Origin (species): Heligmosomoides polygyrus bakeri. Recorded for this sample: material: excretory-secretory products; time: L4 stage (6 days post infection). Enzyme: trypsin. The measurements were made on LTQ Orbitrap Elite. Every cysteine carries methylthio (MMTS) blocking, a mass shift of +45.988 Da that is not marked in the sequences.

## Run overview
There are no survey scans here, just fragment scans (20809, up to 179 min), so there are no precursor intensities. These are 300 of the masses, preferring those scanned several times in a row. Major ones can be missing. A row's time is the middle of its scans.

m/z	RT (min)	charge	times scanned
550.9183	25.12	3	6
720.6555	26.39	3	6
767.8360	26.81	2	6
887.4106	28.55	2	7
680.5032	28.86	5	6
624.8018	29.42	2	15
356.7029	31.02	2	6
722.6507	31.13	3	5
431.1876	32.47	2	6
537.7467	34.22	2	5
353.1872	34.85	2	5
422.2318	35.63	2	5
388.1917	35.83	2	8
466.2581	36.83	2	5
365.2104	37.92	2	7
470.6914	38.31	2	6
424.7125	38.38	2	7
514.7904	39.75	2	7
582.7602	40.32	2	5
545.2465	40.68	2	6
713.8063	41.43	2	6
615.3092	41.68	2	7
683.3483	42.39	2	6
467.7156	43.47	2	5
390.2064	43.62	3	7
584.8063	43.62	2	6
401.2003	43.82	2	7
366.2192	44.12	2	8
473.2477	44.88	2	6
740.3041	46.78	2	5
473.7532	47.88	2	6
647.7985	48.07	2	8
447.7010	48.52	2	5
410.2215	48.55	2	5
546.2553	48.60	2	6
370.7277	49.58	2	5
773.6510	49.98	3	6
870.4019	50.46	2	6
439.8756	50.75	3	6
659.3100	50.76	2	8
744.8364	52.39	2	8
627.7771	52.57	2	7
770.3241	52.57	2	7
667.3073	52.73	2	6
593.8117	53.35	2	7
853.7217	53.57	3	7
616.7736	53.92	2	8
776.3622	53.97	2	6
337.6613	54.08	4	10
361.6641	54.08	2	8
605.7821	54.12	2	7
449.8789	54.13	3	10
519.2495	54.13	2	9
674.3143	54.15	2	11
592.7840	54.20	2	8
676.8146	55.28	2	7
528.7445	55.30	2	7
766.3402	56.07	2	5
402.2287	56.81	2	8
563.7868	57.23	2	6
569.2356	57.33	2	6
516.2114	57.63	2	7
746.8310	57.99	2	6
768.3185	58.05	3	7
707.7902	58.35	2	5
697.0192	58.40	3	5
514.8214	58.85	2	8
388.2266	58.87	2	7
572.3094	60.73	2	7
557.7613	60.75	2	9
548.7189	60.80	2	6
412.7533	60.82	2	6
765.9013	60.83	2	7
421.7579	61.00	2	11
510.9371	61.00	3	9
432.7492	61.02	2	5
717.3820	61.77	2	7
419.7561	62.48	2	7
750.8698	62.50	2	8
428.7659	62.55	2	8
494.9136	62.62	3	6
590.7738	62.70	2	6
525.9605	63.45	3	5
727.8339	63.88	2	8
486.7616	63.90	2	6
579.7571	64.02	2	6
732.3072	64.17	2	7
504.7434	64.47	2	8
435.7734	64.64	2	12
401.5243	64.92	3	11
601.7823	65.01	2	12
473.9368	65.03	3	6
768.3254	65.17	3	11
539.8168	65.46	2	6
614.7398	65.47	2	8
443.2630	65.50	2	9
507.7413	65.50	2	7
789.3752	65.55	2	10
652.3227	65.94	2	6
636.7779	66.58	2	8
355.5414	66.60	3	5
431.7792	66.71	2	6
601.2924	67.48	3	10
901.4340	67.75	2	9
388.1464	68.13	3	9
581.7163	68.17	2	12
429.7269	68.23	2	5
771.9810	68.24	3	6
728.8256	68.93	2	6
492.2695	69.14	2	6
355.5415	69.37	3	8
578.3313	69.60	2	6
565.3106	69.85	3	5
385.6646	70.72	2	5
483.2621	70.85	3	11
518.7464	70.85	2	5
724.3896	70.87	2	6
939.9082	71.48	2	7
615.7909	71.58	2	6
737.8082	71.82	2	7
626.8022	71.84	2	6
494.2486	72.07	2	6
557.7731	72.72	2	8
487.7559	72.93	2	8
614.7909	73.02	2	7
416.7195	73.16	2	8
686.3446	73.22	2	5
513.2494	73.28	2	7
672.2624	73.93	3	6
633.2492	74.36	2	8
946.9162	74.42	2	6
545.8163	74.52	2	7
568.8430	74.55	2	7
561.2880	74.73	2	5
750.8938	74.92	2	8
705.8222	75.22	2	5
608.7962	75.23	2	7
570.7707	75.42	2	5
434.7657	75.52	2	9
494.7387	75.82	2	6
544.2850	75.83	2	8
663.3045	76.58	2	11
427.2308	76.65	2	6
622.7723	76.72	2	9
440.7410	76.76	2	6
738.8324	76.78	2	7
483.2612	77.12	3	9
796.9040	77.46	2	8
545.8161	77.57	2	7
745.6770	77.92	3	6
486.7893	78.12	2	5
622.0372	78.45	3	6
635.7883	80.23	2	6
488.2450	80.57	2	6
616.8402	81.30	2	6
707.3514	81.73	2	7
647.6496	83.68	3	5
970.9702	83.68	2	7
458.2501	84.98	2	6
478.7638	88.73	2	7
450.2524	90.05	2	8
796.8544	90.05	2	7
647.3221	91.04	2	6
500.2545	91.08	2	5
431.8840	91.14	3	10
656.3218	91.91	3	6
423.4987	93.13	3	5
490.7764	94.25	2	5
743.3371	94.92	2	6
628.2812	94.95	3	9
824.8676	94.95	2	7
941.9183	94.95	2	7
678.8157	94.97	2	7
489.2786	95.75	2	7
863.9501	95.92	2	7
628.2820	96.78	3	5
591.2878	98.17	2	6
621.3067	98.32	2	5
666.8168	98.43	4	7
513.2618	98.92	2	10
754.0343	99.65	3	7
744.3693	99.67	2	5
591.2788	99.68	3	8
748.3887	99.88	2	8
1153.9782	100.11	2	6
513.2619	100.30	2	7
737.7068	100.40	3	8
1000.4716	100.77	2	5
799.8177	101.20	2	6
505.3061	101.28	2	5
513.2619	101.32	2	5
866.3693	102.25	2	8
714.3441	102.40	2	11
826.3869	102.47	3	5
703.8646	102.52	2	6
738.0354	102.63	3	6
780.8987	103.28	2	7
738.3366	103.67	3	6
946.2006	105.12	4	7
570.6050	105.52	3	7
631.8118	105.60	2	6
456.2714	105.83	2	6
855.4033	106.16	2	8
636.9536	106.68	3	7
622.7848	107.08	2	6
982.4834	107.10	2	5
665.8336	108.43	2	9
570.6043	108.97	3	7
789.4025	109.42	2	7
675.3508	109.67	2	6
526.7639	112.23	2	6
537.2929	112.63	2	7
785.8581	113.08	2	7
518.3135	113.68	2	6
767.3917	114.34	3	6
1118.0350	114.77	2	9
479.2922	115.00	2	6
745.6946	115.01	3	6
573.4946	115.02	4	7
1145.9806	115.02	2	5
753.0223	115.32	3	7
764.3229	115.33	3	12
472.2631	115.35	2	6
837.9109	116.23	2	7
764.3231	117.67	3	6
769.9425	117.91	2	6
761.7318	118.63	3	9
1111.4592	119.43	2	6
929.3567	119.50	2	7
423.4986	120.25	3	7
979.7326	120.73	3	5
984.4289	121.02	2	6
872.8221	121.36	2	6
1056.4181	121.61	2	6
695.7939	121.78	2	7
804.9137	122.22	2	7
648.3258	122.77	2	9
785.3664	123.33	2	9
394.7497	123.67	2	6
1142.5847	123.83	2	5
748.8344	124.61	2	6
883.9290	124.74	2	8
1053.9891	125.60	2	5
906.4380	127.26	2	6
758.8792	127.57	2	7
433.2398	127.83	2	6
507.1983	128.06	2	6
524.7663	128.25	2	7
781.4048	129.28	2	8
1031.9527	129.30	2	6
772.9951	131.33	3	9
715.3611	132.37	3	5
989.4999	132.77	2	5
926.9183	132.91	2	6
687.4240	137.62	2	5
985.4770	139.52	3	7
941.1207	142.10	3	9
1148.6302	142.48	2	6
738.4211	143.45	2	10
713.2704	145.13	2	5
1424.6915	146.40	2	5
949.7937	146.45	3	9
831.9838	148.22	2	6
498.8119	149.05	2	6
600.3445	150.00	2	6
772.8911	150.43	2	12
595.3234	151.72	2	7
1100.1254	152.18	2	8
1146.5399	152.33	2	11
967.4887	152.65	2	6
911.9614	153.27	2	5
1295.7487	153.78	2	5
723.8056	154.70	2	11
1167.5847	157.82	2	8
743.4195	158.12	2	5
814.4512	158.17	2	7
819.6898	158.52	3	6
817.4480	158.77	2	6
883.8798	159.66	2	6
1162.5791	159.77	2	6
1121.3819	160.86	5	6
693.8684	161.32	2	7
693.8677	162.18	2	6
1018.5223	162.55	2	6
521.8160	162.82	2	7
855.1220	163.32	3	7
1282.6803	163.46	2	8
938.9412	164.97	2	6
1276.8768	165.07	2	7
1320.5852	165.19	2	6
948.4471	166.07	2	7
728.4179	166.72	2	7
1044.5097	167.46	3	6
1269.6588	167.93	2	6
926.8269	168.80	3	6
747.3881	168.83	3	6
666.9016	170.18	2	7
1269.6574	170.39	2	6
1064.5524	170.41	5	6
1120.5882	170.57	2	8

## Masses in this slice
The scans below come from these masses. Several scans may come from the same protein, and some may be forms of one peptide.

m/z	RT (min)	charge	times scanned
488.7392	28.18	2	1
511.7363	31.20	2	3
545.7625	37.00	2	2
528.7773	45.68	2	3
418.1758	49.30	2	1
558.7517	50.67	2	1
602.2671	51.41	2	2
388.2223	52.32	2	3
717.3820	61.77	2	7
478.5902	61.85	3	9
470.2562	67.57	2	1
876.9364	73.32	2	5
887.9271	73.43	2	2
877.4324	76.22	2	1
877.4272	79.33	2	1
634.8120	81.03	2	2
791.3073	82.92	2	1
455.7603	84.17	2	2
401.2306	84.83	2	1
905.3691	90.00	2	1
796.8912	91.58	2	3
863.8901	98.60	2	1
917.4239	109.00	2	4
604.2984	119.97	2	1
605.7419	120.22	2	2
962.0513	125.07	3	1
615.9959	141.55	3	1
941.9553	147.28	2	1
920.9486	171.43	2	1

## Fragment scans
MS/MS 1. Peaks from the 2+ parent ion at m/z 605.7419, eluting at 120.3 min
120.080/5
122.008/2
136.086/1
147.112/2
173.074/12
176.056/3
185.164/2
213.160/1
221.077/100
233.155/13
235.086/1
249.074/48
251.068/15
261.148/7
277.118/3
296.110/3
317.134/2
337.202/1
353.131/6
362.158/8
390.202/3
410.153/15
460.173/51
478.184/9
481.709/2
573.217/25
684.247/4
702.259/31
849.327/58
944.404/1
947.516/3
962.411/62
Explained peaks:
| m/z | ion |
|---|---|
| 147.11 | y1 +K |
| 296.11 | y2 +C |
| 353.13 | y3 +G |
| 410.15 | y4 +G |
| 573.22 | y5 +Y |
| 702.26 | y6 +E |
| 849.33 | y7 +F |
| 962.41 | y8 +L |
| 481.71 | y8²⁺ |
| 249.07 | b2 +CV |
| 362.16 | b3 +L |
| 684.25 | y6-H2O |
| 944.40 | y8-H2O |
| 122.01 | a1 |
| 221.08 | a2 |
| 185.16 | internal VL-CO |
| 213.16 | internal VL |
| 277.12 | internal FE |
| 390.20 | internal LFE |
| 120.08 | Imm-F |
Likeliest peptide: CVLFEYGGCK
Estimated confidence: very high
Other possibilities: none
Source protein: Kunitz/Bovine pancreatic trypsin inhibitor domain protein (HPBE_LOCUS14920, A0A183G177)

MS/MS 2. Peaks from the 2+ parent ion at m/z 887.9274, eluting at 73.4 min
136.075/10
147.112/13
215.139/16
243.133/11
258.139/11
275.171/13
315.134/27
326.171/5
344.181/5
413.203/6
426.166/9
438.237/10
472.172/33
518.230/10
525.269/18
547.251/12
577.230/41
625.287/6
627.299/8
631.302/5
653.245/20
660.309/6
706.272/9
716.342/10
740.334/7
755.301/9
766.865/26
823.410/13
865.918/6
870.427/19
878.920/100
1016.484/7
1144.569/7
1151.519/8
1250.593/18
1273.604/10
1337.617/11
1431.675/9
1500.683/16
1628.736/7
Explained peaks:
| m/z | ion |
|---|---|
| 147.11 | y1 +K |
| 275.17 | y2 +Q |
| 438.24 | y3 +Y |
| 525.27 | y4 +S |
| 1016.48 | y8 |
| 1144.57 | y9 +Q |
| 1273.60 | y10 +E |
| 1431.68 | y12 +SA |
| 716.34 | y12²⁺ |
| 766.87 | y13²⁺ +T |
| 823.41 | y14²⁺ +L |
| 243.13 | b2 +EL |
| 344.18 | b3 +T |
| 631.30 | b6 +SAE |
| 1151.52 | b10 |
| 1250.59 | b11 +V |
| 1337.62 | b12 +S |
| 1500.68 | b13 +Y |
| 1628.74 | b14 +Q |
| 870.43 | y7-H2O |
| 326.17 | b3-H2O |
| 413.20 | b4-H2O |
| 215.14 | a2 |
| 878.92 | prec-H2O²⁺ |
| 136.08 | Imm-Y |
Likeliest peptide: ELTSAEQQELVSYQK, carrying a sodium ion in place of a proton (+21.982 Da) at an undetermined site
Estimated confidence: high
Other possibilities: none
Source protein: Aspartyl protease inhibitor (HPBE_LOCUS8003, A0A183FL91)

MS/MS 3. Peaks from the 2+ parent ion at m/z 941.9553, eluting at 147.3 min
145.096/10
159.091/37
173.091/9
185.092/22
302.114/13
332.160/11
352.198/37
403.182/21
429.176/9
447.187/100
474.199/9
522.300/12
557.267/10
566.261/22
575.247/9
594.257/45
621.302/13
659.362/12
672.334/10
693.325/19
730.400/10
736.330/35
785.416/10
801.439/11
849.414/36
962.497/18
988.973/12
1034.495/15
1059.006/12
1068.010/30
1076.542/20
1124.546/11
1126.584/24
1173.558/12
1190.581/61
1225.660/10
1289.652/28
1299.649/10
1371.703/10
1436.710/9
Explained peaks:
| m/z | ion |
|---|---|
| 621.30 | y5 |
| 736.33 | y6 +D |
| 849.41 | y7 +I |
| 962.50 | y8 +L |
| 1076.54 | y9 +N |
| 1190.58 | y10 +N |
| 1289.65 | y11 +V |
| 1436.71 | y12 +F |
| 185.09 | b2 +[Delta:H(2)C(2)]-TG |
| 332.16 | b3 +F |
| 447.19 | b4 +D |
| 594.26 | b5 +F |
| 693.33 | b6 +V |
| 1034.50 | b9 +NNL |
| 672.33 | y6-CH4SO |
| 785.42 | y7-CH4SO |
| 1126.58 | y10-CH4SO |
| 1173.56 | y10-NH3 |
| 1225.66 | y11-CH4SO |
| 429.18 | b4-H2O |
| 566.26 | a5 |
Likeliest peptide: [Delta:H(2)C(2)]-TGFDFVNNLIDAM[Oxidation]VER
Estimated confidence: high
Other possibilities: none
Source protein: Secreted protein (HPBE_LOCUS15233, A0A3P7ZP34)

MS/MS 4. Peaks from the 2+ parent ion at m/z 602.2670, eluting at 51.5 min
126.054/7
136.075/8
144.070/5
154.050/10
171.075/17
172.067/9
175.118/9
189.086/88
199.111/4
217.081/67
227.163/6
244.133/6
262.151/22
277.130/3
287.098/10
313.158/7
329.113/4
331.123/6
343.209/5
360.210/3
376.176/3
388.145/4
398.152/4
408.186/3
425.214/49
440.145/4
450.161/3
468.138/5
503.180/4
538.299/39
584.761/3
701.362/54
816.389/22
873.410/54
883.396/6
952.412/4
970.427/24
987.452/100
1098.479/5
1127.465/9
Explained peaks:
| m/z | ion |
|---|---|
| 175.12 | y1 +R |
| 262.15 | y2 +S |
| 425.21 | y3 +Y |
| 538.30 | y4 +L |
| 701.36 | y5 +Y |
| 816.39 | y6 +D |
| 873.41 | y7 +G |
| 987.45 | y8 +N |
| 217.08 | b2 +SE |
| 331.12 | b3 +N |
| 388.15 | b4 +G |
| 408.19 | y3-NH3 |
| 970.43 | y8-NH3 |
| 1098.48 | y9-H2O |
| 189.09 | a2 |
| 287.10 | internal NGD |
| 450.16 | internal NGDY |
| 136.08 | Imm-Y |
Likeliest peptide: SENGDYLYSR
Estimated confidence: very high
Other possibilities: none
Source protein: Salivary lipocalin (HPBE_LOCUS12872, A0A183FWN8)

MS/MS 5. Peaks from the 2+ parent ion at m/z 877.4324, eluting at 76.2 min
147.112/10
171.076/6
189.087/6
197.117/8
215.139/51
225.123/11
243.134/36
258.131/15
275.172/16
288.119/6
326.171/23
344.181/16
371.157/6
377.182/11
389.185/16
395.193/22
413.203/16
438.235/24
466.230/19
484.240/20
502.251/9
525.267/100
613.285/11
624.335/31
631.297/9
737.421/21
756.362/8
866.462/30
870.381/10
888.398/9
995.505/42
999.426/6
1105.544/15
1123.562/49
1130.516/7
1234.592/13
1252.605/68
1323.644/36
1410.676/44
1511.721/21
Relative to scan 2, this peptide measures about 20.99 Da lighter. The peaks in common include that scan's b2, b3, b6, y1, y2, y3 and y4. Shifted by that mass: that scan's b10 to 1130.52, y8 to 995.51, y9 to 1123.56, y10 to 1252.61, y12 to 1410.68.
Explained peaks:
| m/z | ion |
|---|---|
| 147.11 | y1 +K |
| 275.17 | y2 +Q |
| 438.24 | y3 +Y |
| 525.27 | y4 +S |
| 624.34 | y5 +V |
| 737.42 | y6 +L |
| 866.46 | y7 +E |
| 995.51 | y8 +Q[Deamidated] |
| 1123.56 | y9 +Q |
| 1252.61 | y10 +E |
| 1323.64 | y11 +A |
| 1410.68 | y12 +S |
| 1511.72 | y13 +T |
| 756.36 | y13²⁺ |
| 243.13 | b2 +EL |
| 344.18 | b3 +T |
| 502.25 | b5 +SA |
| 631.30 | b6 +E |
| 888.40 | b8 +QQ[Deamidated] |
| 1130.52 | b10 +EL |
| 1105.54 | y9-H2O |
| 1234.59 | y10-H2O |
| 225.12 | b2-H2O |
| 326.17 | b3-H2O |
| 413.20 | b4-H2O |
| 484.24 | b5-H2O |
| 613.29 | b6-H2O |
| 870.38 | b8-H2O |
| 999.43 | b9-H2O |
| 215.14 | a2 |
| 171.08 | internal TS-H2O |
| 189.09 | internal TS |
| 288.12 | internal SAE |
Likeliest peptide: ELTSAEQQ[Deamidated]ELVSYQK
Estimated confidence: high
Other possibilities: none
Source protein: Aspartyl protease inhibitor (HPBE_LOCUS8003, A0A183FL91)

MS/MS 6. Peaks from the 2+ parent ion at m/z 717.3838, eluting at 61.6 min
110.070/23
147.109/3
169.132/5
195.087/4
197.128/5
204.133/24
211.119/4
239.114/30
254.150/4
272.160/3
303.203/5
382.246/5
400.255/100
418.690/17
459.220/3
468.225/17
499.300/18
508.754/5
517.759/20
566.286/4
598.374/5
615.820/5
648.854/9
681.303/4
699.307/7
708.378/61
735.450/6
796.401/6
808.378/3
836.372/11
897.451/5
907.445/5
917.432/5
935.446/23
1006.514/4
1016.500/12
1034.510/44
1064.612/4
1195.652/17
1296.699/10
Explained peaks:
| m/z | ion |
|---|---|
| 204.13 | y2 +GK |
| 303.20 | y3 +V |
| 400.26 | y4 +P |
| 735.45 | y7 +HVV |
| 1064.61 | y10 +ESL |
| 1195.65 | y11 +M |
| 1296.70 | y12 +T |
| 648.85 | y12²⁺ |
| 239.11 | b2 +HT |
| 699.31 | b6 |
| 836.37 | b7 +H |
| 418.69 | b7²⁺ |
| 935.45 | b8 +V |
| 468.23 | b8²⁺ |
| 1034.51 | b9 +V |
| 517.76 | b9²⁺ |
| 566.29 | b10²⁺ +P |
| 615.82 | b11²⁺ +V |
| 382.25 | y4-H2O |
| 681.30 | b6-H2O |
| 917.43 | b8-H2O |
| 459.22 | b8-H2O²⁺ |
| 1016.50 | b9-H2O |
| 508.75 | b9-H2O²⁺ |
| 211.12 | a2 |
| 808.38 | a7 |
| 907.45 | a8 |
| 1006.51 | a9 |
| 708.38 | prec-H2O²⁺ |
| 169.13 | internal VP-CO |
| 197.13 | internal VP |
| 254.15 | internal PVG |
| 110.07 | Imm-H |
Likeliest peptide: HTMESLHVVPVGK
Estimated confidence: moderate
Other possibilities: none

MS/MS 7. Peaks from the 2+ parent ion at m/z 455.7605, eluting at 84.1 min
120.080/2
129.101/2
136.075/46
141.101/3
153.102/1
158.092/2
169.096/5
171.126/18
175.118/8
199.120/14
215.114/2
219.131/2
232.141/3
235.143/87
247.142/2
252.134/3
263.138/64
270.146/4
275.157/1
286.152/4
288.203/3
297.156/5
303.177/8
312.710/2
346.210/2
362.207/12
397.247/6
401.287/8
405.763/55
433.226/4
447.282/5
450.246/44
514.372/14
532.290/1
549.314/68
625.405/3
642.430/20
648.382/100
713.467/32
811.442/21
Explained peaks: none
Likeliest peptide: unknown

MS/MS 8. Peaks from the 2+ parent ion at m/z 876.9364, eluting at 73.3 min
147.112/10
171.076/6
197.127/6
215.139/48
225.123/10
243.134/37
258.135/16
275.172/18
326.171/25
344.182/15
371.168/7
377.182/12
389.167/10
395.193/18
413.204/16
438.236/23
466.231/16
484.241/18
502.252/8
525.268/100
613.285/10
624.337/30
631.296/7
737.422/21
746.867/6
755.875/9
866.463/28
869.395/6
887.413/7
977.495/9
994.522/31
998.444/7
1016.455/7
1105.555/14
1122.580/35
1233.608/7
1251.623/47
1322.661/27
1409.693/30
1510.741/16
Relative to scan 5, the neutral mass is about 0.99 Da lighter. Shared peaks include scan 5's b6, y1, y2, y3, y4, y5, y6 and y7. Moved by the same mass: scan 5's b8 to 887.41, y8 to 994.52, y9 to 1122.58, y10 to 1251.62, y11 to 1322.66.
Explained peaks:
| m/z | ion |
|---|---|
| 147.11 | y1 +K |
| 275.17 | y2 +Q |
| 438.24 | y3 +Y |
| 525.27 | y4 +S |
| 624.34 | y5 +V |
| 737.42 | y6 +L |
| 866.46 | y7 +E |
| 994.52 | y8 +Q |
| 1122.58 | y9 +Q |
| 1251.62 | y10 +E |
| 1322.66 | y11 +A |
| 1409.69 | y12 +S |
| 1510.74 | y13 +T |
| 755.88 | y13²⁺ |
| 243.13 | b2 +EL |
| 344.18 | b3 +T |
| 502.25 | b5 +SA |
| 631.30 | b6 +E |
| 887.41 | b8 +QQ |
| 1016.46 | b9 +E |
| 977.50 | y8-NH3 |
| 1105.56 | y9-NH3 |
| 1233.61 | y10-H2O |
| 746.87 | y13-H2O²⁺ |
| 225.12 | b2-H2O |
| 326.17 | b3-H2O |
| 413.20 | b4-H2O |
| 484.24 | b5-H2O |
| 613.29 | b6-H2O |
| 869.40 | b8-H2O |
| 998.44 | b9-H2O |
| 215.14 | a2 |
| 389.17 | internal TSAE |
Likeliest peptide: ELTSAEQQELVSYQK
Estimated confidence: very high
Other possibilities: none
Source protein: Aspartyl protease inhibitor (HPBE_LOCUS8003, A0A183FL91)

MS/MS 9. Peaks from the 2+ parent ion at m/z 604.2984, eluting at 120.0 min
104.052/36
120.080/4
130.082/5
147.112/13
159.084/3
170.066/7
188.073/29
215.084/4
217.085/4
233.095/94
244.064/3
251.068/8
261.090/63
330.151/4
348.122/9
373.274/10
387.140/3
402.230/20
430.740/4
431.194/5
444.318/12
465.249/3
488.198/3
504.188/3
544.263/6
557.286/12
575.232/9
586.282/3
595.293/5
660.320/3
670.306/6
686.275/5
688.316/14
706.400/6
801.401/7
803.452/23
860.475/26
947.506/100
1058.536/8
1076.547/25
Explained peaks:
| m/z | ion |
|---|---|
| 147.11 | y1 +K |
| 444.32 | y4 +ALI |
| 706.40 | y6 +CL |
| 803.45 | y7 +P |
| 402.23 | y7²⁺ |
| 860.48 | y8 +G |
| 430.74 | y8²⁺ |
| 947.51 | y9 +S |
| 1076.55 | y10 +E |
| 261.09 | b2 +ME |
| 348.12 | b3 +S |
| 465.25 | y9-H2O²⁺ |
| 1058.54 | y10-H2O |
| 233.10 | a2 |
| 595.29 | prec-H2O²⁺ |
| 544.26 | internal PCLAL |
| 104.05 | Imm-M |
Likeliest peptide: MESGPCLALIK
Estimated confidence: very high
Other possibilities: none
Source protein: Tissue factor pathway inhibitor (A0A183GJ10)

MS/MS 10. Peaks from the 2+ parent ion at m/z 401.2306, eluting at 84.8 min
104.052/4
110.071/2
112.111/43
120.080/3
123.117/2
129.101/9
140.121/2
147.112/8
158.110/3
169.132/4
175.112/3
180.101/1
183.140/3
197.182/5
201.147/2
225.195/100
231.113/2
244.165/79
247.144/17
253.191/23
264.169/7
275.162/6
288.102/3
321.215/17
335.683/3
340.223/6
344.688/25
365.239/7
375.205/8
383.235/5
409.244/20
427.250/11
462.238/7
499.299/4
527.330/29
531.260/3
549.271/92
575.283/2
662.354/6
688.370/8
Explained peaks:
| m/z | ion |
|---|---|
| 147.11 | y1 +K |
| 244.17 | y2 +P |
| 375.21 | y3 +M |
| 462.24 | y4 +S |
| 549.27 | y5 +S |
| 662.35 | y6 +L |
| 253.19 | b2 +[Delta:H(2)C(2)]-LL |
| 340.22 | b3 +S |
| 427.25 | b4 +S |
| 129.10 | y1-H2O |
| 531.26 | y5-H2O |
| 409.24 | b4-H2O |
| 112.11 | a1 |
| 225.20 | a2 |
| 104.05 | Imm-M |
Likeliest peptide: [Delta:H(2)C(2)]-LLSSMPK
Estimated confidence: high
Other possibilities: none
Source protein: Salivary lipocalin (HPBE_LOCUS12872, A0A183FWN8)

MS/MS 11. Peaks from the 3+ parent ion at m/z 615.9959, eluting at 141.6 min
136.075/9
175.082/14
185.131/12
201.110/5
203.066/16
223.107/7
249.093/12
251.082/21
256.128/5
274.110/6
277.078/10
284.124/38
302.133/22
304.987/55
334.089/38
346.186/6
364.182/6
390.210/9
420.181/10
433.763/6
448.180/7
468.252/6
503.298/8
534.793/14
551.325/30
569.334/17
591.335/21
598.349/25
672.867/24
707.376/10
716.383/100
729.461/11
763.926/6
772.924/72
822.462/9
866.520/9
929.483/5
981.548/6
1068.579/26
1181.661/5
Explained peaks:
| m/z | ion |
|---|---|
| 390.21 | y3 +QSR |
| 503.30 | y4 +I |
| 729.46 | y6 +IL |
| 866.52 | y7 +H |
| 433.76 | y7²⁺ |
| 981.55 | y8 +D |
| 1068.58 | y9 +S |
| 534.79 | y9²⁺ |
| 1181.66 | y10 +I |
| 591.34 | y10²⁺ |
| 672.87 | y11²⁺ +Y |
| 716.38 | y12²⁺ +S |
| 772.92 | y13²⁺ +I |
| 822.46 | y14²⁺ +V |
| 203.07 | b2 +DS |
| 302.13 | b3 +V |
| 707.38 | y12-H2O²⁺ |
| 763.93 | y13-H2O²⁺ |
| 284.12 | b3-H2O |
| 136.08 | Imm-Y |
Likeliest peptide: DSVISYISDHILIQSR
Estimated confidence: very high
Other possibilities: none
Source protein: Secreted protein (HPBE_LOCUS15233, A0A3P7ZP34)

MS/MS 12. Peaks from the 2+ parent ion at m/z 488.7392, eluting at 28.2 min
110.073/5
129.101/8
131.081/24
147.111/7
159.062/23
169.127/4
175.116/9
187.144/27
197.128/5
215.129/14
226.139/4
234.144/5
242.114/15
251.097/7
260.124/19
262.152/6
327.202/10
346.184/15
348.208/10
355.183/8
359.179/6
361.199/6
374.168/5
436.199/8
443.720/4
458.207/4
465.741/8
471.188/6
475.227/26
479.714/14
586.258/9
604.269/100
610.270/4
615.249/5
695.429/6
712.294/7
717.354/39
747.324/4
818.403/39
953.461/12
Explained peaks:
| m/z | ion |
|---|---|
| 175.12 | y1 +R |
| 346.18 | y3 +GN |
| 475.23 | y4 +E |
| 604.27 | y5 +E |
| 717.35 | y6 +I |
| 359.18 | y6²⁺ |
| 818.40 | y7 +T |
| 260.12 | b3 +SAT |
| 586.26 | y5-H2O |
| 242.11 | b3-H2O |
| 131.08 | a2 |
Likeliest peptide: SATIEEGNR
Estimated confidence: very high
Other possibilities: none
Source protein: Secreted protein (HPBE_LOCUS15233, A0A3P7ZP34)

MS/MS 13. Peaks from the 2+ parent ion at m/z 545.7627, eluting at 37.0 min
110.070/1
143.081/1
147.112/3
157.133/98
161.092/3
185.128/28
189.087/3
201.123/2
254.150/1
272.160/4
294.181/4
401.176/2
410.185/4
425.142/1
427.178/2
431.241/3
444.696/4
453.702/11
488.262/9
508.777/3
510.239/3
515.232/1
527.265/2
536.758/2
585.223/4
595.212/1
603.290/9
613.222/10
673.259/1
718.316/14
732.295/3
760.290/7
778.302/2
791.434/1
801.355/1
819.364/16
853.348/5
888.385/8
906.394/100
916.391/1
Explained peaks:
| m/z | ion |
|---|---|
| 147.11 | y1 +K |
| 294.18 | y2 +F |
| 431.24 | y3 +H |
| 488.26 | y4 +G |
| 603.29 | y5 +D |
| 718.32 | y6 +D |
| 819.36 | y7 +T |
| 410.19 | y7²⁺ |
| 906.39 | y8 +S |
| 453.70 | y8²⁺ |
| 510.24 | y9²⁺ +I |
| 185.13 | b2 +AI |
| 272.16 | b3 +S |
| 801.36 | y7-H2O |
| 401.18 | y7-H2O²⁺ |
| 888.39 | y8-H2O |
| 444.70 | y8-H2O²⁺ |
| 254.15 | b3-H2O |
| 157.13 | a2 |
| 536.76 | prec-H2O²⁺ |
| 161.09 | internal ST-CO |
| 189.09 | internal ST |
| 201.12 | internal IS |
| 425.14 | internal DDGH |
| 110.07 | Imm-H |
Likeliest peptide: AISTDDGHFK
Estimated confidence: very high
Other possibilities: none
Source protein: Salivary lipocalin (HPBE_LOCUS12872, A0A183FWN8)

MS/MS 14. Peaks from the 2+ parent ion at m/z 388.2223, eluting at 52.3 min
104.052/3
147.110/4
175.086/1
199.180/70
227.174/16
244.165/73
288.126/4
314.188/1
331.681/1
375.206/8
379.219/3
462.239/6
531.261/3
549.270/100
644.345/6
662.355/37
Relative to scan 10, the neutral mass is about 26.02 Da lighter. Recurring here: that scan's y1, y2, y3, y4, y5 and y6. Moved by the same mass: that scan's b2 to 227.17.
Explained peaks:
| m/z | ion |
|---|---|
| 147.11 | y1 +K |
| 244.17 | y2 +P |
| 375.21 | y3 +M |
| 462.24 | y4 +S |
| 549.27 | y5 +S |
| 662.36 | y6 +L |
| 331.68 | y6²⁺ |
| 227.17 | b2 +LL |
| 531.26 | y5-H2O |
| 644.35 | y6-H2O |
| 199.18 | a2 |
| 379.22 | prec-H2O²⁺ |
| 104.05 | Imm-M |
Likeliest peptide: LLSSMPK
Estimated confidence: very high
Other possibilities: none
Source protein: Salivary lipocalin (HPBE_LOCUS12872, A0A183FWN8)

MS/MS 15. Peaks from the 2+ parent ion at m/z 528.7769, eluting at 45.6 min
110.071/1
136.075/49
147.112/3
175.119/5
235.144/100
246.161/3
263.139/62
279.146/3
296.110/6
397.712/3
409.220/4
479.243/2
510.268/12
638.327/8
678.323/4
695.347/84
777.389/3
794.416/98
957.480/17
Explained peaks:
| m/z | ion |
|---|---|
| 175.12 | y1 +R |
| 409.22 | y3 +YA |
| 510.27 | y4 +T |
| 638.33 | y5 +Q |
| 695.35 | y6 +G |
| 794.42 | y7 +V |
| 397.71 | y7²⁺ |
| 957.48 | y8 +Y |
| 479.24 | y8²⁺ |
| 263.14 | b2 +VY |
| 678.32 | y6-NH3 |
| 777.39 | y7-NH3 |
| 235.14 | a2 |
| 136.08 | Imm-Y |
Likeliest peptide: VYVGQTYAR
Estimated confidence: very high
Other possibilities: none
Source protein: Aspartyl protease inhibitor (HPBE_LOCUS8003, A0A183FL91)

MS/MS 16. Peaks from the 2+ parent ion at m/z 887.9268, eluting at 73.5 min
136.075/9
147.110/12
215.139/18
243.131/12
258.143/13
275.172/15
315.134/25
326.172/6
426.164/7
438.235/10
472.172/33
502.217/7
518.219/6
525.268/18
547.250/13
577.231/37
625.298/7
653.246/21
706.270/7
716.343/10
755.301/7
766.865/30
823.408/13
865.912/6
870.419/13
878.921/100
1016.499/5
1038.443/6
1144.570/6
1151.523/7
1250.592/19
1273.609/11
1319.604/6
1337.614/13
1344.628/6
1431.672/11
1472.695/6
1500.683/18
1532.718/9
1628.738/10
Same precursor as scan 2 and at about the same time. Recurring here: that scan's y4, y8, y9, y10, y12, y12²⁺, y13²⁺ and y14²⁺.
Explained peaks:
| m/z | ion |
|---|---|
| 147.11 | y1 +K |
| 275.17 | y2 +Q |
| 438.24 | y3 +Y |
| 525.27 | y4 +S |
| 1016.50 | y8 |
| 1144.57 | y9 +Q |
| 1273.61 | y10 +E |
| 1344.63 | y11 +A |
| 1431.67 | y12 +S |
| 716.34 | y12²⁺ |
| 1532.72 | y13 +T |
| 766.87 | y13²⁺ |
| 823.41 | y14²⁺ +L |
| 243.13 | b2 +EL |
| 1038.44 | b9 |
| 1151.52 | b10 +L |
| 1250.59 | b11 +V |
| 1337.61 | b12 +S |
| 1500.68 | b13 +Y |
| 1628.74 | b14 +Q |
| 258.14 | y2-NH3 |
| 870.42 | y7-H2O |
| 326.17 | b3-H2O |
| 1319.60 | b12-H2O |
| 215.14 | a2 |
| 1472.70 | a13 |
| 878.92 | prec-H2O²⁺ |
| 136.08 | Imm-Y |
Likeliest peptide: ELTSAEQQELVSYQK and a sodium ion in place of a proton (+21.982 Da), position not fixed by the fragments
Estimated confidence: high
Other possibilities: none
Source protein: Aspartyl protease inhibitor (HPBE_LOCUS8003, A0A183FL91)

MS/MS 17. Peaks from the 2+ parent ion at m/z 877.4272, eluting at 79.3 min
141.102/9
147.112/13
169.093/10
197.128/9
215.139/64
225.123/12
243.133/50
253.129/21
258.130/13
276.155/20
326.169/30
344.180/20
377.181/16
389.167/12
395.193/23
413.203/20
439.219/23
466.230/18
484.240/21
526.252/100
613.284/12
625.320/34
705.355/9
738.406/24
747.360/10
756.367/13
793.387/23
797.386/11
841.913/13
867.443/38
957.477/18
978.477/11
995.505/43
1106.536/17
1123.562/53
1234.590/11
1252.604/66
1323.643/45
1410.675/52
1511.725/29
Same precursor as scan 5, but 3 min later. A modification may sit on another residue here, which would move the fragments between the two sites. Recurring here: scan 5's y1, y8, y9, y10, y11, y12, y13 and y13²⁺.
Explained peaks:
| m/z | ion |
|---|---|
| 147.11 | y1 +K |
| 276.16 | y2 +Q[Deamidated] |
| 439.22 | y3 +Y |
| 526.25 | y4 +S |
| 625.32 | y5 +V |
| 738.41 | y6 +L |
| 867.44 | y7 +E |
| 995.51 | y8 +Q |
| 1123.56 | y9 +Q |
| 1252.60 | y10 +E |
| 1323.64 | y11 +A |
| 1410.68 | y12 +S |
| 1511.73 | y13 +T |
| 756.37 | y13²⁺ |
| 243.13 | b2 +EL |
| 344.18 | b3 +T |
| 978.48 | y8-NH3 |
| 1106.54 | y9-NH3 |
| 1234.59 | y10-H2O |
| 747.36 | y13-H2O²⁺ |
| 225.12 | b2-H2O |
| 326.17 | b3-H2O |
| 413.20 | b4-H2O |
| 484.24 | b5-H2O |
| 613.28 | b6-H2O |
| 215.14 | a2 |
| 389.17 | internal TSAE |
Likeliest peptide: ELTSAEQQELVSYQ[Deamidated]K
Estimated confidence: very high
Other possibilities: none
Source protein: Aspartyl protease inhibitor (HPBE_LOCUS8003, A0A183FL91)

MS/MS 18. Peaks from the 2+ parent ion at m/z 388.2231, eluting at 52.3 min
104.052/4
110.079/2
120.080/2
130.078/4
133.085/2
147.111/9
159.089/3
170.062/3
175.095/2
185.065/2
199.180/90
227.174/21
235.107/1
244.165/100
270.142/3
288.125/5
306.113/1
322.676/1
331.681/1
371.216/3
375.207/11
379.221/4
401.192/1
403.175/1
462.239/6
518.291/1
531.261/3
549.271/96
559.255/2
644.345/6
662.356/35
Same precursor as scan 14 and at about the same time. Recurring here: that scan's b2, y1, y2, y3, y4, y5, y6 and y6²⁺.
Explained peaks:
| m/z | ion |
|---|---|
| 147.11 | y1 +K |
| 244.17 | y2 +P |
| 375.21 | y3 +M |
| 462.24 | y4 +S |
| 549.27 | y5 +S |
| 662.36 | y6 +L |
| 331.68 | y6²⁺ |
| 227.17 | b2 +LL |
| 531.26 | y5-H2O |
| 644.35 | y6-H2O |
| 322.68 | y6-H2O²⁺ |
| 199.18 | a2 |
| 379.22 | prec-H2O²⁺ |
| 306.11 | internal SSM |
| 104.05 | Imm-M |
Likeliest peptide: LLSSMPK
Estimated confidence: very high
Other possibilities: none
Source protein: Salivary lipocalin (HPBE_LOCUS12872, A0A183FWN8)

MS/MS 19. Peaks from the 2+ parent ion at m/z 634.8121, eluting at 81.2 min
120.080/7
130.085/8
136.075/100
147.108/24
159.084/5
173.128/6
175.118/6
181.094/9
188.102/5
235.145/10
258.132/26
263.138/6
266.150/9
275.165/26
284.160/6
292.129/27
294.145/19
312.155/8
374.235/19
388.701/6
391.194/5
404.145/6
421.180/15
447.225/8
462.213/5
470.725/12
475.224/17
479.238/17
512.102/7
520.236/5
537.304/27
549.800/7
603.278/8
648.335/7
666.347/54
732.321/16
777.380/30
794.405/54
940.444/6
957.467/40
Explained peaks:
| m/z | ion |
|---|---|
| 537.30 | y4 |
| 666.35 | y5 +E |
| 794.41 | y6 +Q |
| 957.47 | y7 +Y |
| 479.24 | y7²⁺ |
| 312.16 | b3 +[Gln->pyro-Glu]-QTV |
| 475.22 | b4 +Y |
| 603.28 | b5 +Q |
| 732.32 | b6 +E |
| 130.09 | y1-NH3 |
| 648.34 | y5-H2O |
| 777.38 | y6-NH3 |
| 388.70 | y6-H2O²⁺ |
| 940.44 | y7-NH3 |
| 470.73 | y7-NH3²⁺ |
| 294.15 | b3-H2O |
| 284.16 | a3 |
| 447.23 | a4 |
| 235.15 | internal VY-CO |
| 263.14 | internal VY |
| 292.13 | internal YQ |
| 136.08 | Imm-Y |
Likeliest peptide: [Gln->pyro-Glu]-QTVYQEYVQK
Estimated confidence: very high
Other possibilities: none
Source protein: Aspartyl protease inhibitor (HPBE_LOCUS8003, A0A183FL91)

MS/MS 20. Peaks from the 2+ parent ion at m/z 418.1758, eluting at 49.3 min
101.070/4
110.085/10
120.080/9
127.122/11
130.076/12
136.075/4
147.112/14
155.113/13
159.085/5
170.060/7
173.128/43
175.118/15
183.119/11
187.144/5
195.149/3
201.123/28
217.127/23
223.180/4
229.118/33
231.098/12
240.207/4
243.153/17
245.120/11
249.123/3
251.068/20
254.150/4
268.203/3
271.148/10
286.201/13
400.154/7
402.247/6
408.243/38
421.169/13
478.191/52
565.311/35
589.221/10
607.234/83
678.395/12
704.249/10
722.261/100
Explained peaks:
| m/z | ion |
|---|---|
| 175.12 | y1 +R |
| 421.17 | y3 +PC |
| 478.19 | y4 +G |
| 607.23 | y5 +E |
| 722.26 | y6 +D |
| 229.12 | b2 +ID |
| 589.22 | y5-H2O |
| 704.25 | y6-H2O |
| 201.12 | a2 |
Likeliest peptide: IDEGPCR
Estimated confidence: very high
Other possibilities: none
Source protein: Kunitz/Bovine pancreatic trypsin inhibitor domain protein (HPBE_LOCUS14920, A0A183G177)

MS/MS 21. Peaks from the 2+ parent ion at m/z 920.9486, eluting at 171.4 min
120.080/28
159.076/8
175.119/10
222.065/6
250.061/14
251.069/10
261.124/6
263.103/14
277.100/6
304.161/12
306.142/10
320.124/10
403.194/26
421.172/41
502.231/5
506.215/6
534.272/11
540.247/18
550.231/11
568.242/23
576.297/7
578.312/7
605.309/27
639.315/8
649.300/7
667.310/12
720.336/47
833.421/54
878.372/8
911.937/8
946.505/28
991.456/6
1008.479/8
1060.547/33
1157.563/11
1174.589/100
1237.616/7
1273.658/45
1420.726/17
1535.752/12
Explained peaks:
| m/z | ion |
|---|---|
| 175.12 | y1 +R |
| 304.16 | y2 +E |
| 534.27 | y4 +MV |
| 605.31 | y5 +A |
| 720.34 | y6 +D |
| 833.42 | y7 +I |
| 946.51 | y8 +L |
| 1060.55 | y9 +N |
| 1174.59 | y10 +N |
| 1273.66 | y11 +V |
| 1420.73 | y12 +F |
| 1535.75 | y13 +D |
| 159.08 | b2 +TG |
| 306.14 | b3 +F |
| 421.17 | b4 +D |
| 568.24 | b5 +F |
| 667.31 | b6 +V |
| 1008.48 | b9 +NNL |
| 1157.56 | y10-NH3 |
| 550.23 | b5-H2O |
| 649.30 | b6-H2O |
| 878.37 | b8-NH3 |
| 991.46 | b9-NH3 |
| 540.25 | a5 |
| 639.32 | a6 |
| 911.94 | prec-H2O²⁺ |
| 263.10 | internal FD |
| 320.12 | internal GFD |
| 120.08 | Imm-F |
Likeliest peptide: TGFDFVNNLIDAMVER
Estimated confidence: very high
Other possibilities: none
Source protein: Secreted protein (HPBE_LOCUS15233, A0A3P7ZP34)

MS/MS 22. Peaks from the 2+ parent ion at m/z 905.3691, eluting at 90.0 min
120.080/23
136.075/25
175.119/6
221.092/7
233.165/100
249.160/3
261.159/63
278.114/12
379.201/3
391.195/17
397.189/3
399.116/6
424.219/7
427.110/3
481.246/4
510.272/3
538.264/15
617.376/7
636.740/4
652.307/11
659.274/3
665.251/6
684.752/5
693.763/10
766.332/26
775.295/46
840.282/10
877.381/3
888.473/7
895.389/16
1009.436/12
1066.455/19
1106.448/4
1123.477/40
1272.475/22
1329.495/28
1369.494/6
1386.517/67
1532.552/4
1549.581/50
Explained peaks:
| m/z | ion |
|---|---|
| 175.12 | y1 +R |
| 391.20 | y3 +ES |
| 652.31 | y5 +NF |
| 895.39 | y7 +EN |
| 1009.44 | y8 +N |
| 1066.46 | y9 +G |
| 1123.48 | y10 +G |
| 636.74 | y11²⁺ +C |
| 1329.50 | y12 +G |
| 665.25 | y12²⁺ |
| 1386.52 | y13 +G |
| 693.76 | y13²⁺ |
| 1549.58 | y14 +Y |
| 775.30 | y14²⁺ |
| 261.16 | b2 +FI |
| 424.22 | b3 +Y |
| 481.25 | b4 +G |
| 538.26 | b5 +G |
| 1272.48 | b12 |
| 877.38 | y7-H2O |
| 1106.45 | y10-NH3 |
| 1369.49 | y13-NH3 |
| 684.75 | y13-H2O²⁺ |
| 1532.55 | y14-NH3 |
| 233.17 | a2 |
| 510.27 | a5 |
| 221.09 | internal YG |
| 278.11 | internal YGG |
| 427.11 | internal YGGC |
| 120.08 | Imm-F |
| 136.08 | Imm-Y |
Likeliest peptide: FIYGGCGGNENNFESR
Estimated confidence: very high
Other possibilities: none
Source protein: Tissue factor pathway inhibitor (A0A183GJ10)

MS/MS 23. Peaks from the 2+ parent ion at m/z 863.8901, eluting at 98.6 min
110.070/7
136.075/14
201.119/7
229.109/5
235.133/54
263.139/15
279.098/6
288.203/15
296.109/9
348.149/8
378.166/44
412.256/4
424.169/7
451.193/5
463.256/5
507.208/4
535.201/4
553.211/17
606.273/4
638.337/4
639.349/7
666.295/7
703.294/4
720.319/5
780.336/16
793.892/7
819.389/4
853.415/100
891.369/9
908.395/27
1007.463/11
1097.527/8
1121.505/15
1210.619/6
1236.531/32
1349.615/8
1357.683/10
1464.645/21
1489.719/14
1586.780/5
Explained peaks:
| m/z | ion |
|---|---|
| 296.11 | y2 +CK |
| 424.17 | y3 +Q |
| 553.21 | y4 +E |
| 666.30 | y5 +I |
| 780.34 | y6 +N |
| 908.40 | y7 +Q |
| 1007.46 | y8 +V |
| 1121.51 | y9 +N |
| 1236.53 | y10 +D |
| 1349.62 | y11 +I |
| 1464.65 | y12 +D |
| 263.14 | b2 +VY |
| 378.17 | b3 +D |
| 606.27 | b5 +ID |
| 720.32 | b6 +N |
| 819.39 | b7 +V |
| 535.20 | y4-H2O |
| 891.37 | y7-NH3 |
| 703.29 | b6-NH3 |
| 279.10 | internal YD |
| 507.21 | internal YDID |
| 136.08 | Imm-Y |
Likeliest peptide: VYDIDNVQNIEQCK
Estimated confidence: very high
Other possibilities: none
Source protein: Apple domain-containing protein (HPBE_LOCUS6621, A0A183FIB6)

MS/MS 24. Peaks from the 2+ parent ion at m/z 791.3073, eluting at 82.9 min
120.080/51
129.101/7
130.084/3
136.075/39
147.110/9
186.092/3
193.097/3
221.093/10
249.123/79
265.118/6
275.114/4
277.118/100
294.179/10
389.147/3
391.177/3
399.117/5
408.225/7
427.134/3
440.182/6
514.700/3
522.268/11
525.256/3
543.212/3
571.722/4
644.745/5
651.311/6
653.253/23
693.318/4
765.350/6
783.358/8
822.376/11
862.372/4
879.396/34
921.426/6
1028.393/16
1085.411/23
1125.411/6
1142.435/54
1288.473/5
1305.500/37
Explained peaks:
| m/z | ion |
|---|---|
| 294.18 | y2 +FK |
| 408.23 | y3 +N |
| 522.27 | y4 +N |
| 651.31 | y5 +E |
| 765.35 | y6 +N |
| 822.38 | y7 +G |
| 879.40 | y8 +G |
| 1028.39 | y9 +C |
| 514.70 | y9²⁺ |
| 1085.41 | y10 +G |
| 543.21 | y10²⁺ |
| 1142.44 | y11 +G |
| 571.72 | y11²⁺ |
| 1305.50 | y12 +Y |
| 653.25 | y12²⁺ |
| 277.12 | b2 +FE |
| 440.18 | b3 +Y |
| 129.10 | y1-H2O |
| 130.08 | y1-NH3 |
| 862.37 | y8-NH3 |
| 1125.41 | y11-NH3 |
| 1288.47 | y12-NH3 |
| 644.75 | y12-NH3²⁺ |
| 249.12 | a2 |
| 193.10 | internal YG-CO |
| 221.09 | internal YG |
| 120.08 | Imm-F |
| 136.08 | Imm-Y |
Likeliest peptide: FEYGGCGGNENNFK
Estimated confidence: very high
Other possibilities: none
Source protein: Kunitz/Bovine pancreatic trypsin inhibitor domain protein (HPBE_LOCUS14920, A0A183G177)

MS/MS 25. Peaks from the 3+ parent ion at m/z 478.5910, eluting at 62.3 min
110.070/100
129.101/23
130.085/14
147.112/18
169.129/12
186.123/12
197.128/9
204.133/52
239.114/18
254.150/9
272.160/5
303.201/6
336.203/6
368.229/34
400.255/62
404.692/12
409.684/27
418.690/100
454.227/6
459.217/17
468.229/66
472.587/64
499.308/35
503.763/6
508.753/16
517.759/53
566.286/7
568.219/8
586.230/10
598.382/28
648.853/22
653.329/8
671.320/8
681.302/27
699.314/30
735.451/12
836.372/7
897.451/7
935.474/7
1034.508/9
Explained peaks:
| m/z | ion |
|---|---|
| 147.11 | y1 +K |
| 204.13 | y2 +G |
| 303.20 | y3 +V |
| 400.26 | y4 +P |
| 735.45 | y7 +HVV |
| 368.23 | y7²⁺ |
| 648.85 | y12²⁺ |
| 239.11 | b2 +HT |
| 586.23 | b5 +MES |
| 699.31 | b6 +L |
| 836.37 | b7 +H |
| 418.69 | b7²⁺ |
| 468.23 | b8²⁺ +V |
| 1034.51 | b9 +V |
| 517.76 | b9²⁺ |
| 566.29 | b10²⁺ +P |
| 129.10 | y1-H2O |
| 130.09 | y1-NH3 |
| 186.12 | y2-H2O |
| 568.22 | b5-H2O |
| 681.30 | b6-H2O |
| 409.68 | b7-H2O²⁺ |
| 459.22 | b8-H2O²⁺ |
| 508.75 | b9-H2O²⁺ |
| 671.32 | a6 |
| 472.59 | prec-H2O³⁺ |
| 197.13 | internal VP |
| 254.15 | internal PVG |
| 336.20 | internal HVV |
| 110.07 | Imm-H |
Likeliest peptide: HTMESLHVVPVGK
Estimated confidence: moderate
Other possibilities: none

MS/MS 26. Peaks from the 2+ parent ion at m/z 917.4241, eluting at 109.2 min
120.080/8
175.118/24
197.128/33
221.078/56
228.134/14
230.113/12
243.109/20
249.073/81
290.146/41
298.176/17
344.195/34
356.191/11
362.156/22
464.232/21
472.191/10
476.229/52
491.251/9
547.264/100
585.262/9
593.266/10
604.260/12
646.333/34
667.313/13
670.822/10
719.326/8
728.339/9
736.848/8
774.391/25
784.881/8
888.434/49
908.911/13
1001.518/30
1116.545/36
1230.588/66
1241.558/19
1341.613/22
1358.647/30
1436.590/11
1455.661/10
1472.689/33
Explained peaks:
| m/z | ion |
|---|---|
| 175.12 | y1 +R |
| 290.15 | y2 +D |
| 476.23 | y3 +W |
| 547.26 | y4 +A |
| 646.33 | y5 +V |
| 774.39 | y6 +Q |
| 888.43 | y7 +N |
| 1001.52 | y8 +L |
| 1116.55 | y9 +D |
| 1230.59 | y10 +N |
| 1358.65 | y11 +Q |
| 1472.69 | y12 +N |
| 736.85 | y12²⁺ |
| 249.07 | b2 +CV |
| 362.16 | b3 +L |
| 604.26 | b5 +NQ |
| 670.82 | y11-H2O²⁺ |
| 1455.66 | y12-NH3 |
| 728.34 | y12-NH3²⁺ |
| 784.88 | y13-NH3²⁺ |
| 221.08 | a2 |
| 908.91 | prec-NH3²⁺ |
| 228.13 | internal LN |
| 243.11 | internal NQ |
| 356.19 | internal LNQ |
Likeliest peptide: CVLNQNDLNQVAWDR
Estimated confidence: very high
Other possibilities: none
Source protein: Secreted protein (HPBE_LOCUS15233, A0A3P7ZP34)

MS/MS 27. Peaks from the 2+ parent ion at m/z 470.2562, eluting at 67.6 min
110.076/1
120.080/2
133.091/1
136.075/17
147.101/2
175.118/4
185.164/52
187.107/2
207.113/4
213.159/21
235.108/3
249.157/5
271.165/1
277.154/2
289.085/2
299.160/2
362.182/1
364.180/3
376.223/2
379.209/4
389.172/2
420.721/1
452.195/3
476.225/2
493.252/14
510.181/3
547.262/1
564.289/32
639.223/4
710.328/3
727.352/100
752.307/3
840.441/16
Explained peaks:
| m/z | ion |
|---|---|
| 175.12 | y1 +R |
| 379.21 | y3 +GF |
| 493.25 | y4 +N |
| 564.29 | y5 +A |
| 727.35 | y6 +Y |
| 364.18 | y6²⁺ |
| 840.44 | y7 +L |
| 420.72 | y7²⁺ |
| 213.16 | b2 +VL |
| 376.22 | b3 +Y |
| 362.18 | y3-NH3 |
| 476.23 | y4-NH3 |
| 547.26 | y5-NH3 |
| 710.33 | y6-NH3 |
| 185.16 | a2 |
| 207.11 | internal YA-CO |
| 235.11 | internal YA |
| 277.15 | internal LY |
| 120.08 | Imm-F |
| 136.08 | Imm-Y |
Likeliest peptide: VLYANGFR
Estimated confidence: very high
Other possibilities: none
Source protein: Aspartyl protease inhibitor (HPBE_LOCUS8003, A0A183FL91)

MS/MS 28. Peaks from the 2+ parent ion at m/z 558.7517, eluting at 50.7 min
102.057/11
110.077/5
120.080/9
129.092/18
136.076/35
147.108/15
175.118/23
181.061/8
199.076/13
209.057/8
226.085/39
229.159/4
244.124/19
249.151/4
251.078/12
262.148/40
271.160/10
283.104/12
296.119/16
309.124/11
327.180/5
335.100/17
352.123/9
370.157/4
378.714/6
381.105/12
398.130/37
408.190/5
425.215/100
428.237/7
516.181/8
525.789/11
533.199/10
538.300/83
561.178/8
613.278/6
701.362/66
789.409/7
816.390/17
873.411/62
Compared with scan 4, this peptide measures about 87.03 Da lighter. Recurring here: scan 4's y1, y2, y3, y4, y5, y6 and y7.
Explained peaks:
| m/z | ion |
|---|---|
| 175.12 | y1 +R |
| 262.15 | y2 +S |
| 425.22 | y3 +Y |
| 538.30 | y4 +L |
| 701.36 | y5 +Y |
| 816.39 | y6 +D |
| 873.41 | y7 +G |
| 408.19 | y3-NH3 |
| 226.09 | b2-H2O |
| 283.10 | b3-H2O |
| 398.13 | b4-H2O |
| 136.08 | Imm-Y |
Likeliest peptide: ENGDYLYSR
Estimated confidence: very high
Other possibilities: none
Source protein: Salivary lipocalin (HPBE_LOCUS12872, A0A183FWN8)

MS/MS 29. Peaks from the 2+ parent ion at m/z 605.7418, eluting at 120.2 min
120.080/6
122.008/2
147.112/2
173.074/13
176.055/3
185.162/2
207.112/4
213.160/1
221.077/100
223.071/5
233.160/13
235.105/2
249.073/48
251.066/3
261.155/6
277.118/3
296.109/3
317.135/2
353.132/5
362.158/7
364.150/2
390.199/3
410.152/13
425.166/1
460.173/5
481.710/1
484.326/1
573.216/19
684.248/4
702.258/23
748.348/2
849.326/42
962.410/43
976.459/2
Same precursor as scan 1 and at about the same time. Recurring here: that scan's y2, y3, y4, y5, y6, y7, y8 and y8²⁺.
Explained peaks:
| m/z | ion |
|---|---|
| 147.11 | y1 +K |
| 296.11 | y2 +C |
| 353.13 | y3 +G |
| 410.15 | y4 +G |
| 573.22 | y5 +Y |
| 702.26 | y6 +E |
| 849.33 | y7 +F |
| 425.17 | y7²⁺ |
| 962.41 | y8 +L |
| 481.71 | y8²⁺ |
| 249.07 | b2 +CV |
| 362.16 | b3 +L |
| 684.25 | y6-H2O |
| 122.01 | a1 |
| 221.08 | a2 |
| 213.16 | internal VL |
| 277.12 | internal FE |
| 390.20 | internal LFE |
| 120.08 | Imm-F |
Likeliest peptide: CVLFEYGGCK
Estimated confidence: very high
Other possibilities: none
Source protein: Kunitz/Bovine pancreatic trypsin inhibitor domain protein (HPBE_LOCUS14920, A0A183G177)

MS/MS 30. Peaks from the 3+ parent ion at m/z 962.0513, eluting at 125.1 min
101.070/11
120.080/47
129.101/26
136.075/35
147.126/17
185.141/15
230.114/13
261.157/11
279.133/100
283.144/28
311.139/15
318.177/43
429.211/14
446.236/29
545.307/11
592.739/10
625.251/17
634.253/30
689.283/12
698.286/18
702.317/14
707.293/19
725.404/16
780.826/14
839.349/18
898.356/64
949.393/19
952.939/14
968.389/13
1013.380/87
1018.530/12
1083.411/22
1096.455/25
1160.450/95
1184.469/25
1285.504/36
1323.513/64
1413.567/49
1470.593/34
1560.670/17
Explained peaks:
| m/z | ion |
|---|---|
| 261.16 | y2 +NK |
| 318.18 | y3 +G |
| 446.24 | y4 +Q |
| 545.31 | y5 +V |
| 898.36 | y8 +GCM[Oxidation] |
| 1013.38 | y9 +D |
| 1160.45 | y10 +F |
| 1323.51 | y11 +Y |
| 1470.59 | y12 +F |
| 839.35 | b7 |
| 968.39 | b8 +E |
| 1083.41 | b9 +D |
| 1184.47 | b10 +T |
| 592.74 | b10²⁺ |
| 1285.50 | b11 +T |
| 1413.57 | b12 +Q |
| 707.29 | b12²⁺ |
| 780.83 | b13²⁺ +F |
| 129.10 | y1-H2O |
| 429.21 | y4-NH3 |
| 1096.46 | y10-CH4SO |
| 949.39 | y16-H2O²⁺ |
| 634.25 | b11-H2O²⁺ |
| 698.29 | b12-H2O²⁺ |
| 230.11 | internal TQ |
| 283.14 | internal FY-CO |
| 311.14 | internal FY |
| 101.07 | Imm-Q |
| 120.08 | Imm-F |
| 136.08 | Imm-Y |
Likeliest peptide: KPSFCTEEDTTQFYFDGCM[Oxidation]VQGNK as its M+1 isotope
Estimated confidence: very high
Other possibilities: none
Source protein: Aspartyl protease inhibitor (HPBE_LOCUS8003, A0A183FL91)

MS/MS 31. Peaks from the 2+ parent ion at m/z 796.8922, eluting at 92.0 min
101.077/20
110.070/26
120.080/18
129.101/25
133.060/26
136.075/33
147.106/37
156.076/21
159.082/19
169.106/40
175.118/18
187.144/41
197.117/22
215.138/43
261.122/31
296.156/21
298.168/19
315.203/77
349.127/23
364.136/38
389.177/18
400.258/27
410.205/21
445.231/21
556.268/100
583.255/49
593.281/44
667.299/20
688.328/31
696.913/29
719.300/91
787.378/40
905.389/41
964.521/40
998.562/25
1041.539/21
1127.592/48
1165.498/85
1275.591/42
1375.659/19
Explained peaks:
| m/z | ion |
|---|---|
| 315.20 | y3 +PAK |
| 964.52 | y9 |
| 1127.59 | y10 +Y |
| 1375.66 | y12 +CV |
| 688.33 | y12²⁺ |
| 215.14 | b2 +TL |
| 364.14 | b3 +C |
| 1275.59 | b11 |
| 129.10 | y1-H2O |
| 187.14 | a2 |
| 110.07 | Imm-H |
| 136.08 | Imm-Y |
Likeliest peptide: TLCVYGHLDVQPAK as its M+3 isotope
Estimated confidence: low
Other possibilities: none
Source protein: M20_dimer domain-containing protein (HPBE_LOCUS12163, A0A183FV65), if the peptide is right

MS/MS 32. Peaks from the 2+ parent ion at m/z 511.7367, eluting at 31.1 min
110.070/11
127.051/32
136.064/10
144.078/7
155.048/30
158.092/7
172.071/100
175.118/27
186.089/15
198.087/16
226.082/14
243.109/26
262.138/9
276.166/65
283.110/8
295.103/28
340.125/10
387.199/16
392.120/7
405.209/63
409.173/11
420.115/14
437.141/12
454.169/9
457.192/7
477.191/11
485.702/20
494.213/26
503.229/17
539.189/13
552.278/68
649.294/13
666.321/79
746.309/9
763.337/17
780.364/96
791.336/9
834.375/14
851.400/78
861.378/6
Explained peaks:
| m/z | ion |
|---|---|
| 175.12 | y1 +R |
| 276.17 | y2 +T |
| 405.21 | y3 +E |
| 552.28 | y4 +F |
| 666.32 | y5 +N |
| 780.36 | y6 +N |
| 851.40 | y7 +A |
| 172.07 | b2 +GN |
| 243.11 | b3 +A |
| 158.09 | y1-NH3 |
| 387.20 | y3-H2O |
| 649.29 | y5-NH3 |
| 763.34 | y6-NH3 |
| 834.38 | y7-NH3 |
| 155.05 | b2-NH3 |
| 226.08 | b3-NH3 |
| 340.13 | b4-NH3 |
| 454.17 | b5-NH3 |
| 144.08 | a2 |
| 186.09 | internal NA |
Likeliest peptide: GNANNFETR
Estimated confidence: very high
Other possibilities: none
Source protein: Kunitz/Bovine pancreatic trypsin inhibitor domain protein (HPBE_LOCUS14920, A0A183G177)

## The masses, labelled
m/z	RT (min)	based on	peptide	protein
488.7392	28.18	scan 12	SATIEEGNR	Secreted protein (A0A3P7ZP34)
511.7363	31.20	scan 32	GNANNFETR	Kunitz/Bovine pancreatic trypsin inhibitor domain protein (A0A183G177)
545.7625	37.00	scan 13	AISTDDGHFK	Salivary lipocalin (A0A183FWN8)
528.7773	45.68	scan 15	VYVGQTYAR	Aspartyl protease inhibitor (A0A183FL91)
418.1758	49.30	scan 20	IDEGPCR	Kunitz/Bovine pancreatic trypsin inhibitor domain protein (A0A183G177)
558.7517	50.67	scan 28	ENGDYLYSR	Salivary lipocalin (A0A183FWN8)
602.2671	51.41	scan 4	SENGDYLYSR	Salivary lipocalin (A0A183FWN8)
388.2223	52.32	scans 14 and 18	LLSSMPK	Salivary lipocalin (A0A183FWN8)
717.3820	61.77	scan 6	HTMESLHVVPVGK (uncertain)	-
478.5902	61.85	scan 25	HTMESLHVVPVGK (uncertain)	-
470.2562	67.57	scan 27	VLYANGFR	Aspartyl protease inhibitor (A0A183FL91)
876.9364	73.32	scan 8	ELTSAEQQELVSYQK	Aspartyl protease inhibitor (A0A183FL91)
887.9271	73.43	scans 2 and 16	ELTSAEQQELVSYQK with a sodium ion in place of a proton (+21.982 Da) (unlocalised)	Aspartyl protease inhibitor (A0A183FL91)
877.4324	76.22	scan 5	ELTSAEQQ[Deamidated]ELVSYQK	Aspartyl protease inhibitor (A0A183FL91)
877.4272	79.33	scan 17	ELTSAEQQELVSYQ[Deamidated]K	Aspartyl protease inhibitor (A0A183FL91)
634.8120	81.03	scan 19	[Gln->pyro-Glu]-QTVYQEYVQK	Aspartyl protease inhibitor (A0A183FL91)
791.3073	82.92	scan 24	FEYGGCGGNENNFK	Kunitz/Bovine pancreatic trypsin inhibitor domain protein (A0A183G177)
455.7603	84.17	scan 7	not assigned	-
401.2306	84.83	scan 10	[Delta:H(2)C(2)]-LLSSMPK	Salivary lipocalin (A0A183FWN8)
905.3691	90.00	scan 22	FIYGGCGGNENNFESR	Tissue factor pathway inhibitor (A0A183GJ10)
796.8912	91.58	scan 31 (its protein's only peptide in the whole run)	TLCVYGHLDVQPAK as its M+3 isotope (uncertain)	M20_dimer domain-containing protein (A0A183FV65), if the peptide is right (rests on one peptide)
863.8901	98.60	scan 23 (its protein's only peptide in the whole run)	VYDIDNVQNIEQCK	Apple domain-containing protein (A0A183FIB6) (rests on one peptide)
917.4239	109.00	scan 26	CVLNQNDLNQVAWDR	Secreted protein (A0A3P7ZP34)
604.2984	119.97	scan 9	MESGPCLALIK	Tissue factor pathway inhibitor (A0A183GJ10)
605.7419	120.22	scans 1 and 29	CVLFEYGGCK	Kunitz/Bovine pancreatic trypsin inhibitor domain protein (A0A183G177)
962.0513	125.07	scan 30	KPSFCTEEDTTQFYFDGCM[Oxidation]VQGNK as its M+1 isotope	Aspartyl protease inhibitor (A0A183FL91)
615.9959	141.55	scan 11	DSVISYISDHILIQSR	Secreted protein (A0A3P7ZP34)
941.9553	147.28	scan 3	[Delta:H(2)C(2)]-TGFDFVNNLIDAM[Oxidation]VER	Secreted protein (A0A3P7ZP34)
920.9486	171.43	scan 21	TGFDFVNNLIDAMVER	Secreted protein (A0A3P7ZP34)

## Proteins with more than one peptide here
- Scans 1, 20, 24, 29 and 32: 4 peptides of Kunitz/Bovine pancreatic trypsin inhibitor domain protein (HPBE_LOCUS14920, A0A183G177). These scans cover residues 56-64, 103-109, 124-133 and 666-679 of its 701 residues.
- Scans 2, 5, 8, 15, 16, 17, 19, 27 and 30: 5 peptides of Aspartyl protease inhibitor (HPBE_LOCUS8003, A0A183FL91). These scans cover residues 45-52, 55-69, 114-146 and 163-172 of its 225 residues.
- Scans 3, 11, 12, 21 and 26: 4 peptides of Secreted protein (HPBE_LOCUS15233, A0A3P7ZP34). These scans cover residues 62-70, 74-88, 161-176 and 339-354 of its 366 residues.
- Scans 4, 10, 13, 14, 18 and 28: 4 peptides of Salivary lipocalin (HPBE_LOCUS12872, A0A183FWN8). These scans cover residues 56-65, 71-80 and 82-88 of its 138 residues.
- Scans 9 and 22: 2 peptides of Tissue factor pathway inhibitor (A0A183GJ10). These scans cover residues 33-43 and 137-152 of its 168 residues.